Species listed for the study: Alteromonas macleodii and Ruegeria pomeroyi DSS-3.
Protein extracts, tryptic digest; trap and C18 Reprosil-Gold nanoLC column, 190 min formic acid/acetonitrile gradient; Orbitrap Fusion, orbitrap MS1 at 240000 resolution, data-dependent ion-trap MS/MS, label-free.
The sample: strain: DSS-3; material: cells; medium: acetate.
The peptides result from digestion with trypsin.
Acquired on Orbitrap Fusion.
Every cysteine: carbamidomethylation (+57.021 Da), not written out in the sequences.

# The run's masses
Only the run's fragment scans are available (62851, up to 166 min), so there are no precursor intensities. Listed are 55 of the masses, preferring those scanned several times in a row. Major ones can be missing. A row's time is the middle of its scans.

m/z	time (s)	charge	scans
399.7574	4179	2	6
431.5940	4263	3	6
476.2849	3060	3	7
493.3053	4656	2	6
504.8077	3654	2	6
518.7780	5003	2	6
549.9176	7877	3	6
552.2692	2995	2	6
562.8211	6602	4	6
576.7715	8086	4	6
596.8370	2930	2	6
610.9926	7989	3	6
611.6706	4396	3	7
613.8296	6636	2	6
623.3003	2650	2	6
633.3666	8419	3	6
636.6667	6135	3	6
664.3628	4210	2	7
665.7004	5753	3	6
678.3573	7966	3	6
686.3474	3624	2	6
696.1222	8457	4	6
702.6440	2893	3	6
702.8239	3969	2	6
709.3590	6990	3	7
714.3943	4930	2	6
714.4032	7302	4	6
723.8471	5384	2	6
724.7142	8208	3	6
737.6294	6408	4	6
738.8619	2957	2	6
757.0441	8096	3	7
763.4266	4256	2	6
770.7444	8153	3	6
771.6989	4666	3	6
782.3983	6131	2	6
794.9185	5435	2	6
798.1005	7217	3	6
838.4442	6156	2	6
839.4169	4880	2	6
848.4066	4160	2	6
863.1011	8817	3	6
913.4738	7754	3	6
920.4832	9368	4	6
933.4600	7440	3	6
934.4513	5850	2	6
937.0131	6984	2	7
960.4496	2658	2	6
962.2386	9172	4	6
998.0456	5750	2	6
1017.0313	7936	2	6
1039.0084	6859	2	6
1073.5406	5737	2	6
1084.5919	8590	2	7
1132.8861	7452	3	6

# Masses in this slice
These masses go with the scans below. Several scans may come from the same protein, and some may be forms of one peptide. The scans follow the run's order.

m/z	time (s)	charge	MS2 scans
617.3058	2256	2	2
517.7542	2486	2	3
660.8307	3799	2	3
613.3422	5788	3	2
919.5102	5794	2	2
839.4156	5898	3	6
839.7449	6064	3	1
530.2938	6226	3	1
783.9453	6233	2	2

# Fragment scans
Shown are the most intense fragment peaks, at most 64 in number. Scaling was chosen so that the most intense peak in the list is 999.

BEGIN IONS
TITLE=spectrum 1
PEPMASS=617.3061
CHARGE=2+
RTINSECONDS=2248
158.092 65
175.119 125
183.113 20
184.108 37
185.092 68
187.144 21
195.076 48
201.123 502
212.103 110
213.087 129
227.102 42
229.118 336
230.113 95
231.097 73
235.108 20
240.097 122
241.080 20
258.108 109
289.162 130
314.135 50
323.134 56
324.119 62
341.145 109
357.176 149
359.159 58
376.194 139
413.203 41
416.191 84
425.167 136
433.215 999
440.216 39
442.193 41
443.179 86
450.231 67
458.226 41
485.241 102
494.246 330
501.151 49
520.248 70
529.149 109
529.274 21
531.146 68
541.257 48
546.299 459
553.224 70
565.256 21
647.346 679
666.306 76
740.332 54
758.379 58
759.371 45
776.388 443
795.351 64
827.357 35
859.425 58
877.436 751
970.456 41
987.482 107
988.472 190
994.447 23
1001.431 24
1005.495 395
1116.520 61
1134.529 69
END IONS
Assignment: VEQTETIGSGGR
Reliability: confident, 99%
Other candidates: -
Protein: Protein HflK (SPO1329, Q5LTT3)
Peaks accounted for: 158.092 [y1-NH3]; 175.119 [y1]; 201.123 [a2]; 212.103 [QT-H2O internal]; 213.087 [TE-H2O internal]; 229.118 [b2]; 230.113 [QT internal]; 231.097 [TE internal]; 240.097 [EQ-H2O internal]; 258.108 [EQ internal]; 289.162 [y3]; 357.176 [b3]; 376.194 [y4]; 416.191 [y5-NH3]; 433.215 [y5]; 440.216 [b4-H2O]; 458.226 [b4]; 494.246 [y10-H2O(2+)]; 529.274 [y6-NH3]; 546.299 [y6]; 647.346 [y7]; 758.379 [y8-H2O]; 776.388 [y8]; 859.425 [y9-H2O]; 877.436 [y9]; 987.482 [y10-H2O]; 988.472 [y10-NH3]; 1005.495 [y10]; 1116.520 [y11-H2O]; 1134.529 [y11]

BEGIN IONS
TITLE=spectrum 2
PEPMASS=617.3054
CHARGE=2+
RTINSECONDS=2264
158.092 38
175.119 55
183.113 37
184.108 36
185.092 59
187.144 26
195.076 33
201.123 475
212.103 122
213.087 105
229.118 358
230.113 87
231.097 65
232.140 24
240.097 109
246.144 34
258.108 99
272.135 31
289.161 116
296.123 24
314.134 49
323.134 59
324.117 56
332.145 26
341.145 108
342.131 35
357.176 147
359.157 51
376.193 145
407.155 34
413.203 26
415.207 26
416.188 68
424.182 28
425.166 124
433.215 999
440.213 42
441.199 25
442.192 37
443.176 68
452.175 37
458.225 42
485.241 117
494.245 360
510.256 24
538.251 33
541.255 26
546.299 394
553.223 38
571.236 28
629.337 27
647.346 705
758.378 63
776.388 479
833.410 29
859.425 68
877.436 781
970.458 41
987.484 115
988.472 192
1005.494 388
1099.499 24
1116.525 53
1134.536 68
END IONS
Same precursor as scan 1 and at about the same time. Recurring here: scan 1's y4, y5, y6, y7, y8, y9, y10 and y11.
Assignment: VEQTETIGSGGR
Reliability: confident, 99%
Other candidates: -
Protein: Protein HflK (SPO1329, Q5LTT3)
Peaks accounted for: 158.092 [y1-NH3]; 175.119 [y1]; 201.123 [a2]; 212.103 [QT-H2O internal]; 213.087 [TE-H2O internal]; 229.118 [b2]; 230.113 [QT internal]; 231.097 [TE internal]; 232.140 [y2]; 240.097 [EQ-H2O internal]; 258.108 [EQ internal]; 272.135 [y3-NH3]; 289.161 [y3]; 314.134 [TET-H2O internal]; 332.145 [TET internal]; 341.145 [EQT-H2O internal]; 357.176 [b3]; 359.157 [EQT internal]; 376.193 [y4]; 415.207 [y5-H2O]; 416.188 [y5-NH3]; 433.215 [y5]; 440.213 [b4-H2O]; 441.199 [b4-NH3]; 458.225 [b4]; 494.245 [y10-H2O(2+)]; 546.299 [y6]; 629.337 [y7-H2O]; 647.346 [y7]; 758.378 [y8-H2O]; 776.388 [y8]; 859.425 [y9-H2O]; 877.436 [y9]; 987.484 [y10-H2O]; 988.472 [y10-NH3]; 1005.494 [y10]; 1116.525 [y11-H2O]; 1134.536 [y11]

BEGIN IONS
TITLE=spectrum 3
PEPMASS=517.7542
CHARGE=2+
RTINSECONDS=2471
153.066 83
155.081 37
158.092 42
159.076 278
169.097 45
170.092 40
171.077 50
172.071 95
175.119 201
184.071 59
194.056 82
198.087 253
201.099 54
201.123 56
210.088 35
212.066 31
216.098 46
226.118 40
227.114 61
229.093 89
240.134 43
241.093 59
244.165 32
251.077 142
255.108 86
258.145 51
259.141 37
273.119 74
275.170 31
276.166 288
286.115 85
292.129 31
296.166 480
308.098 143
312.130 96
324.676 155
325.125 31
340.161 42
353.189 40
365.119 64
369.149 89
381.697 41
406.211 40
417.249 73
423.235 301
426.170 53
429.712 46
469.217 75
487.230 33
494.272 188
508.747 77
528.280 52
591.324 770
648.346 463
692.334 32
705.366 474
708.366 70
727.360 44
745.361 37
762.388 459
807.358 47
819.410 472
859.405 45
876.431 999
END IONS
Assignment: GTGGGGGPAFTR
Reliability: confident, 99%
Other candidates: -
Protein: Protein HflK (SPO1329, Q5LTT3)
Peaks accounted for: 155.081 [GP internal]; 158.092 [y1-NH3]; 159.076 [b2]; 169.097 [PA internal]; 172.071 [GGG internal]; 175.119 [y1]; 198.087 [b3-H2O]; 216.098 [b3]; 226.118 [GPA internal]; 229.093 [GGGG internal]; 255.108 [b4-H2O]; 259.141 [y2-NH3]; 273.119 [b4]; 276.166 [y2]; 312.130 [b5-H2O]; 324.676 [y6(2+)]; 353.189 [y7(2+)]; 369.149 [b6-H2O]; 381.697 [y8(2+)]; 406.211 [y3-NH3]; 423.235 [y3]; 426.170 [b7-H2O]; 429.712 [y10-H2O(2+)]; 494.272 [y4]; 508.747 [precursor-H2O(2+)]; 591.324 [y5]; 648.346 [y6]; 705.366 [y7]; 745.361 [y8-NH3]; 762.388 [y8]; 819.410 [y9]; 859.405 [y10-NH3]; 876.431 [y10]

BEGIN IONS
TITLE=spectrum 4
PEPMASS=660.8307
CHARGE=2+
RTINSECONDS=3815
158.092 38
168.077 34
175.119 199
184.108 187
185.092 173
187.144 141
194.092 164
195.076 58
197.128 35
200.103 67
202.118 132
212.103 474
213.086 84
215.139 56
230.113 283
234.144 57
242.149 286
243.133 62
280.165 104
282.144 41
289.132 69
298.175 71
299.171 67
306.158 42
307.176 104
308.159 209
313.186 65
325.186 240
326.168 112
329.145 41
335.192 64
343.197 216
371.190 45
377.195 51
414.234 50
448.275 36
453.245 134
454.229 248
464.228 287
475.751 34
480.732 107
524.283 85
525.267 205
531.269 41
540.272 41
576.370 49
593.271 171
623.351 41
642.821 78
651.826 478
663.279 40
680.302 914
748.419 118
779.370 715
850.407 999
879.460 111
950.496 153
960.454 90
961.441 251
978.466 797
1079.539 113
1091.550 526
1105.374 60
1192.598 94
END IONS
Assignment: QTIQAVSESAMR
Reliability: confident, 99%
Other candidates: -
Protein: Protein HflK (SPO1329, Q5LTT3)
Peaks accounted for: 158.092 [y1-NH3]; 175.119 [y1]; 187.144 [TI-CO internal]; 197.128 [TI-H2O internal]; 200.103 [QA internal]; 202.118 [a2]; 212.103 [b2-H2O]; 213.086 [b2-NH3]; 215.139 [TI internal]; 230.113 [b2]; 289.132 [y2-NH3]; 299.171 [QAV internal]; 306.158 [y2]; 313.186 [IQA internal]; 325.186 [b3-H2O]; 326.168 [b3-NH3]; 343.197 [b3]; 377.195 [y3]; 414.234 [TIQA internal]; 453.245 [b4-H2O]; 454.229 [b4-NH3]; 464.228 [y4]; 480.732 [y9-H2O(2+)]; 524.283 [b5-H2O]; 525.267 [b5-NH3]; 593.271 [y5]; 623.351 [b6-H2O]; 651.826 [precursor-H2O(2+)]; 663.279 [y6-NH3]; 680.302 [y6]; 779.370 [y7]; 850.407 [y8]; 960.454 [y9-H2O]; 961.441 [y9-NH3]; 978.466 [y9]; 1091.550 [y10]; 1192.598 [y11]
Another precursor seems to contribute: GAIEAMGDKITSK (2+), giving 234.144 [y2]; 242.149 [b3]; 335.192 [y3]; 371.190 [b4]; 448.275 [y4]; 576.370 [y5]; 748.419 [y7]; 879.460 [y8]; 950.496 [y9]; 1079.539 [y10]

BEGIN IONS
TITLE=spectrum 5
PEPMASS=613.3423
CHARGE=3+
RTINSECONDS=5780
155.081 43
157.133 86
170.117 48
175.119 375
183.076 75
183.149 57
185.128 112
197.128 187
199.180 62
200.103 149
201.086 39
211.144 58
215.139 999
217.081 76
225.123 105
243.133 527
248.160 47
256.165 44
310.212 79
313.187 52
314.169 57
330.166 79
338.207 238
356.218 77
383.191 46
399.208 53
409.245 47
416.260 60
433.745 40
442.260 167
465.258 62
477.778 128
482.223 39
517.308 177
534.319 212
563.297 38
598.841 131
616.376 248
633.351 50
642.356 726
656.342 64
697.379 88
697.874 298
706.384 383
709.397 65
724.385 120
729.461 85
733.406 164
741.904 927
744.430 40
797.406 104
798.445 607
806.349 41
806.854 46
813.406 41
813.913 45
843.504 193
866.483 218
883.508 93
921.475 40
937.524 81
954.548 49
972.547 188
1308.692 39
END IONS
Assignment: EIIAQSELAPILNRDR
Reliability: confident, 99%
Other candidates: -
Protein: Protein HflK (SPO1329, Q5LTT3)
Peaks accounted for: 157.133 [IA-CO internal]; 175.119 [y1]; 183.149 [PI-CO internal]; 185.128 [IA internal]; 200.103 [AQ internal]; 211.144 [PI internal]; 215.139 [a2]; 217.081 [SE internal]; 225.123 [b2-H2O]; 243.133 [b2]; 313.187 [IAQ internal]; 314.169 [ELA internal]; 330.166 [SEL internal]; 338.207 [b3-H2O]; 356.218 [b3]; 409.245 [b4-H2O]; 433.745 [y7-NH3(2+)]; 442.260 [y7(2+)]; 477.778 [y8(2+)]; 534.319 [y9(2+)]; 598.841 [y10(2+)]; 633.351 [y11-H2O(2+)]; 656.342 [y5-NH3]; 697.379 [y12-H2O(2+)]; 697.874 [y12-NH3(2+)]; 706.384 [y12(2+)]; 709.397 [PILNRD internal]; 741.904 [y13(2+)]; 798.445 [y14(2+)]; 866.483 [y7-NH3]; 883.508 [y7]; 937.524 [y8-NH3]; 954.548 [y8]

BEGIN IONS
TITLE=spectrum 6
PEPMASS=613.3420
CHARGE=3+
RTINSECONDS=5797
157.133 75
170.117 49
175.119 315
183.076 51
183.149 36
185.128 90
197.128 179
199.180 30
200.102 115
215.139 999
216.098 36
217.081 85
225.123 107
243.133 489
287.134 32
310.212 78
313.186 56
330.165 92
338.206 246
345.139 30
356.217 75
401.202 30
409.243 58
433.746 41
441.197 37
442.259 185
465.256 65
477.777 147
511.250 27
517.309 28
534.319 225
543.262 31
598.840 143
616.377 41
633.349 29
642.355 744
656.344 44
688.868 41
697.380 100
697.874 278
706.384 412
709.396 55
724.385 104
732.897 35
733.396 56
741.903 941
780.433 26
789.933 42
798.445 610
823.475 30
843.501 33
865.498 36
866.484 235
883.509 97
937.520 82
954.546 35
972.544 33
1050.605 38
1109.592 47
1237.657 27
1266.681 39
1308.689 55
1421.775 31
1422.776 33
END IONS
Same precursor as scan 5 and at about the same time. The peaks in common include that scan's y7(2+), y8, y8(2+), y9(2+), y10(2+), y12(2+), y13(2+) and y14(2+).
Assignment: EIIAQSELAPILNRDR
Reliability: confident, 99%
Other candidates: -
Protein: Protein HflK (SPO1329, Q5LTT3)
Peaks accounted for: 157.133 [IA-CO internal]; 175.119 [y1]; 185.128 [IA internal]; 200.102 [AQ internal]; 215.139 [a2]; 216.098 [QS internal]; 217.081 [SE internal]; 225.123 [b2-H2O]; 243.133 [b2]; 287.134 [AQS internal]; 313.186 [IAQ internal]; 330.165 [SEL internal]; 338.206 [b3-H2O]; 345.139 [QSE internal]; 356.217 [b3]; 401.202 [SELA internal]; 409.243 [b4-H2O]; 433.746 [y7-NH3(2+)]; 442.259 [y7(2+)]; 477.777 [y8(2+)]; 534.319 [y9(2+)]; 543.262 [y4-NH3]; 598.840 [y10(2+)]; 633.349 [y11-H2O(2+)]; 656.344 [y5-NH3]; 697.380 [y12-H2O(2+)]; 697.874 [y12-NH3(2+)]; 706.384 [y12(2+)]; 709.396 [PILNRD internal]; 732.897 [y13-H2O(2+)]; 733.396 [y13-NH3(2+)]; 741.903 [y13(2+)]; 789.933 [y14-NH3(2+)]; 798.445 [y14(2+)]; 865.498 [y7-H2O]; 866.484 [y7-NH3]; 883.509 [y7]; 937.520 [y8-NH3]; 954.546 [y8]; 1050.605 [y9-NH3]; 1266.681 [y11-NH3]

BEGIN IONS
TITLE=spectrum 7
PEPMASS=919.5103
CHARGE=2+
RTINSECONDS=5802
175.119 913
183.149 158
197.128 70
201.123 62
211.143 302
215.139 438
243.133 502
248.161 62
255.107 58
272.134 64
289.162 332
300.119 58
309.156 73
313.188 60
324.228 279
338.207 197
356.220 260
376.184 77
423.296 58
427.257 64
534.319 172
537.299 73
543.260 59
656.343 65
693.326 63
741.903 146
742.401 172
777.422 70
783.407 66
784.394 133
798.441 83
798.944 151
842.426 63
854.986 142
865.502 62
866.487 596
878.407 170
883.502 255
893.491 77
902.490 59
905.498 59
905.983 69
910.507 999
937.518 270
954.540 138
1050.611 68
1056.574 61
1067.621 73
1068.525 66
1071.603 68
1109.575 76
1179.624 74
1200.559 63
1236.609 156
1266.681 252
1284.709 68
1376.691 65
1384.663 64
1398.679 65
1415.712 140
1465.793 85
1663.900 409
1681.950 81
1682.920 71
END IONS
The same neutral mass as scan 5, in a different charge state and at about the same time. The peaks in common include that scan's b2, b3, y1, y7, y8, y9(2+), y13(2+) and y14(2+).
Assignment: EIIAQSELAPILNRDR
Reliability: confident, 99%
Other candidates: -
Protein: Protein HflK (SPO1329, Q5LTT3)
Peaks accounted for: 175.119 [y1]; 183.149 [PI-CO internal]; 211.143 [PI internal]; 215.139 [a2]; 243.133 [b2]; 272.134 [y2-H2O]; 313.188 [IAQ internal]; 324.228 [PIL internal]; 338.207 [b3-H2O]; 356.220 [b3]; 427.257 [b4]; 534.319 [y9(2+)]; 537.299 [b5-H2O]; 543.260 [y4-NH3]; 656.343 [y5-NH3]; 741.903 [y13(2+)]; 742.401 [y13(2+)+i]; 798.441 [y14(2+)]; 798.944 [y14(2+)+i]; 854.986 [y15(2+)]; 865.502 [y7-H2O]; 866.487 [y7-NH3]; 883.502 [y7]; 910.507 [precursor-H2O(2+)]; 954.540 [y8]; 1050.611 [y9-NH3]; 1067.621 [y9]; 1266.681 [y11-NH3]; 1465.793 [y13-NH3]; 1663.900 [b15]

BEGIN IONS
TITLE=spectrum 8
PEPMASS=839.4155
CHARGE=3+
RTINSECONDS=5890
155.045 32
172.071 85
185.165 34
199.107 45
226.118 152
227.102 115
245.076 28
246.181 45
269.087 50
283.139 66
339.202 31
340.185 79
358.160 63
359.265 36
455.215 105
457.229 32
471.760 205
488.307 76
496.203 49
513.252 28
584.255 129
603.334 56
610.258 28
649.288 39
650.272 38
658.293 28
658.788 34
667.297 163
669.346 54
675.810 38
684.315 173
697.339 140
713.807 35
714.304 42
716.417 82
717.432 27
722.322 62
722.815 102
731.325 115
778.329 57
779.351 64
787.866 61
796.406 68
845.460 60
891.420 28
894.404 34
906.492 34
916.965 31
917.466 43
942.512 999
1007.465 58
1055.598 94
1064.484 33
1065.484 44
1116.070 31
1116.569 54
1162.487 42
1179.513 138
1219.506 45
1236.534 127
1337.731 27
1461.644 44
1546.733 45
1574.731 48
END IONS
Assignment: GNNGGQRPPEGDGPQIPEIDELVK
Reliability: confident, 99%
Other candidates: -
Protein: Protein HflK (SPO1329, Q5LTT3)
Peaks accounted for: 155.045 [b2-NH3]; 172.071 [b2]; 199.107 [PE-CO internal]; 226.118 [PQ internal]; 227.102 [PE internal]; 245.076 [DE internal]; 246.181 [y2]; 269.087 [b3-NH3]; 283.139 [GPQ internal]; 339.202 [PQI internal]; 340.185 [IPE internal]; 358.160 [EID internal]; 359.265 [y3]; 455.215 [PEID internal]; 457.229 [DELV internal]; 471.760 [y8(2+)]; 488.307 [y4]; 496.203 [PPEGD internal]; 584.255 [PEIDE internal]; 603.334 [y5]; 610.258 [b13-NH3(2+)]; 658.293 [b14-H2O(2+)]; 658.788 [b14-NH3(2+)]; 667.297 [b14(2+)]; 684.315 [b7]; 697.339 [PEIDEL internal]; 716.417 [y6]; 722.322 [b15-H2O(2+)]; 722.815 [b15-NH3(2+)]; 731.325 [b15(2+)]; 779.351 [b16-NH3(2+)]; 787.866 [b16(2+)]; 845.460 [y7]; 916.965 [y17(2+)]; 917.466 [y17(2+)+i]; 942.512 [y8]; 1007.465 [b10]; 1055.598 [y9]; 1064.484 [b11]; 1116.070 [y21(2+)]; 1116.569 [y21(2+)+i]; 1162.487 [b12-NH3]; 1179.513 [b12]; 1219.506 [b13-NH3]; 1236.534 [b13]; 1337.731 [y12]; 1461.644 [b15]; 1546.733 [a16]; 1574.731 [b16]

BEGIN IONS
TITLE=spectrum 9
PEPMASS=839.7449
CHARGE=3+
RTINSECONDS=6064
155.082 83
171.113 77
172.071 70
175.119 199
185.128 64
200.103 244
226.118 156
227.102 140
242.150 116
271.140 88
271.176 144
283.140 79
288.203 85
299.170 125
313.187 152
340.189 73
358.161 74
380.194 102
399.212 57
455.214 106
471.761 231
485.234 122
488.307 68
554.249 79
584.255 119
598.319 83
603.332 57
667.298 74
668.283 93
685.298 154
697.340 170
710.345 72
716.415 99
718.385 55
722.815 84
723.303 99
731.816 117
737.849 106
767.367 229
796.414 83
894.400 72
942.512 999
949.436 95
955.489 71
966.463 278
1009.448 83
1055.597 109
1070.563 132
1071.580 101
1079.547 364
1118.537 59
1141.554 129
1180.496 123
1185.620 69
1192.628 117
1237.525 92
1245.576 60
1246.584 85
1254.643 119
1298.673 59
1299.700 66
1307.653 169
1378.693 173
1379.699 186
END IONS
Relative to scan 8, the neutral mass is about 0.99 Da heavier. The peaks in common include scan 8's b2, y4, y5, y6, y8, y8(2+) and y9. Shifted by that mass, divided by the ion's charge: that scan's b7 to 685.298, b12 to 1180.496, b13 to 1237.525, b15(2+) to 731.816.
Assignment: GNN[+0.9840]GGQRPPEGDGPQIPEIDELVK
Reliability: fairly confident, 85%
Other candidates: -
Protein: Protein HflK (SPO1329, Q5LTT3)
Peaks accounted for: 172.071 [b2]; 283.140 [GPQ internal]; 340.189 [IPE internal]; 358.161 [EID internal]; 399.212 [GGQR internal]; 455.214 [PEID internal]; 471.761 [y8(2+)]; 488.307 [y4]; 584.255 [PEIDE internal]; 603.332 [y5]; 667.298 [b7-H2O]; 668.283 [b7-NH3]; 685.298 [b7]; 697.340 [PEIDEL internal]; 716.415 [y6]; 722.815 [b15-H2O(2+)]; 723.303 [b15-NH3(2+)]; 731.816 [b15(2+)]; 942.512 [y8]; 949.436 [b19-NH3(2+)]; 1055.597 [y9]; 1180.496 [b12]; 1237.525 [b13]

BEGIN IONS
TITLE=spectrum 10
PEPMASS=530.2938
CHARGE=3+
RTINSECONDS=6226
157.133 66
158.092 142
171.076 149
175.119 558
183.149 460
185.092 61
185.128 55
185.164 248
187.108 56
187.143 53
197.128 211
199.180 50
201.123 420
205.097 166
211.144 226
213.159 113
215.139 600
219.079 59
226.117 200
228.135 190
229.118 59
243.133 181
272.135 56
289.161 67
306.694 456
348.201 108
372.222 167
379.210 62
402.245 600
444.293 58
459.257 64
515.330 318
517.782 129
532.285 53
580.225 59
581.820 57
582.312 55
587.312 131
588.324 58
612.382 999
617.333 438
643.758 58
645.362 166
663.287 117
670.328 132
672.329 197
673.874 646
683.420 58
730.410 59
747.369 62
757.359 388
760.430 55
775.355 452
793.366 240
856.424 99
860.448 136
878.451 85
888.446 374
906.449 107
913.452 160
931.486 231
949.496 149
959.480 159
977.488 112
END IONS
Relative to scan 6, this peptide measures about 249.14 Da lighter. The peaks in common include that scan's b2 and y1. Shifted by that mass, divided by the ion's charge: scan 6's y13(2+) to 617.333 (y11(2+) here), y14(2+) to 673.874 (y12(2+) here).
Assignment: EIIAQSELAPILNR and a sodium ion in place of a proton (+21.982 Da), position not fixed by the fragments
Reliability: fairly confident, 90%
Other candidates: -
Protein: Protein HflK (SPO1329, Q5LTT3)
Peaks accounted for: 157.133 [IA-CO internal]; 158.092 [y1-NH3]; 175.119 [y1]; 183.149 [PI-CO internal]; 185.128 [IA internal]; 211.144 [PI internal]; 215.139 [a2]; 228.135 [LN internal]; 243.133 [b2]; 272.135 [y2-NH3]; 289.161 [y2]; 306.694 [y5(2+)]; 402.245 [y3]; 515.330 [y4]; 517.782 [y9(2+)]; 612.382 [y5]; 617.333 [y11(2+)]; 673.874 [y12(2+)]; 683.420 [y6]; 730.410 [y13(2+)]; 775.355 [b7-H2O]; 793.366 [b7]; 888.446 [b8-H2O]; 906.449 [b8]; 949.496 [a9]; 959.480 [b9-H2O]; 977.488 [b9]

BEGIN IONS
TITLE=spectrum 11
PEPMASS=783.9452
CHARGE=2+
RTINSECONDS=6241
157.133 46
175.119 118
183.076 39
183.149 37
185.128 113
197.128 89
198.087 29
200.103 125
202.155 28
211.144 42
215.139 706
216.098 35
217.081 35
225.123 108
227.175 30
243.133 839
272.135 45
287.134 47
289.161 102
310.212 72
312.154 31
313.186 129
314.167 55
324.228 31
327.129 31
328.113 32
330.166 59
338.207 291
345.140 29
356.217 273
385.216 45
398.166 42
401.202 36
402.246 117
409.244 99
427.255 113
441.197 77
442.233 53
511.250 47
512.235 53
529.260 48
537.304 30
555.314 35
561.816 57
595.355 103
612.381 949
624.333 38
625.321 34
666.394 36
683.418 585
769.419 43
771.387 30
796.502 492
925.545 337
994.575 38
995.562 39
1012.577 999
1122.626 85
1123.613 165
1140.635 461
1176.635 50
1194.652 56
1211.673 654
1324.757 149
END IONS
Relative to scan 10, this peptide measures about 21.98 Da lighter. Recurring here: scan 10's b2, y1, y2, y3, y5 and y6. Moved by the same mass: that scan's b7 to 771.387.
Assignment: EIIAQSELAPILNR
Reliability: confident, 99%
Other candidates: -
Protein: Protein HflK (SPO1329, Q5LTT3)
Peaks accounted for: 157.133 [IA-CO internal]; 175.119 [y1]; 183.149 [PI-CO internal]; 185.128 [IA internal]; 198.087 [QS-H2O internal]; 200.103 [AQ internal]; 211.144 [PI internal]; 215.139 [a2]; 216.098 [QS internal]; 217.081 [SE internal]; 225.123 [b2-H2O]; 227.175 [II internal]; 243.133 [b2]; 272.135 [y2-NH3]; 287.134 [AQS internal]; 289.161 [y2]; 312.154 [SEL-H2O internal]; 313.186 [IAQ internal]; 324.228 [PIL internal]; 327.129 [QSE-H2O internal]; 330.166 [SEL internal]; 338.207 [b3-H2O]; 345.140 [QSE internal]; 356.217 [b3]; 385.216 [y3-NH3]; 401.202 [SELA internal]; 402.246 [y3]; 409.244 [b4-H2O]; 427.255 [b4]; 537.304 [b5-H2O]; 555.314 [b5]; 561.816 [y10-H2O(2+)]; 595.355 [y5-NH3]; 612.381 [y5]; 624.333 [b6-H2O]; 625.321 [b6-NH3]; 666.394 [y6-NH3]; 683.418 [y6]; 771.387 [b7]; 796.502 [y7]; 925.545 [y8]; 994.575 [y9-H2O]; 1012.577 [y9]; 1122.626 [y10-H2O]; 1123.613 [y10-NH3]; 1140.635 [y10]; 1194.652 [y11-NH3]; 1211.673 [y11]; 1324.757 [y12]

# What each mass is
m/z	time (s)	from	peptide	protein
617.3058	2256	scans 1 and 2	VEQTETIGSGGR	Protein HflK (Q5LTT3)
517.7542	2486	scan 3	GTGGGGGPAFTR	Protein HflK (Q5LTT3)
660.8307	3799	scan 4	QTIQAVSESAMR	Protein HflK (Q5LTT3)
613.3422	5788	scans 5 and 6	EIIAQSELAPILNRDR	Protein HflK (Q5LTT3)
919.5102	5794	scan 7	EIIAQSELAPILNRDR	Protein HflK (Q5LTT3)
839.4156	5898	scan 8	GNNGGQRPPEGDGPQIPEIDELVK	Protein HflK (Q5LTT3)
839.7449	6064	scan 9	GNN[+0.9840]GGQRPPEGDGPQIPEIDELVK	Protein HflK (Q5LTT3)
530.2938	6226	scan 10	EIIAQSELAPILNR plus a sodium ion in place of a proton (+21.982 Da), site not determined	Protein HflK (Q5LTT3)
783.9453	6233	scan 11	EIIAQSELAPILNR	Protein HflK (Q5LTT3)

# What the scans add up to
- Scans 1, 2, 3, 4, 5, 6, 7, 8, 9, 10 and 11: 6 peptides of Protein HflK (SPO1329, Q5LTT3). These scans cover residues 22-45, 71-82, 143-154 and 194-221 of its 383 residues.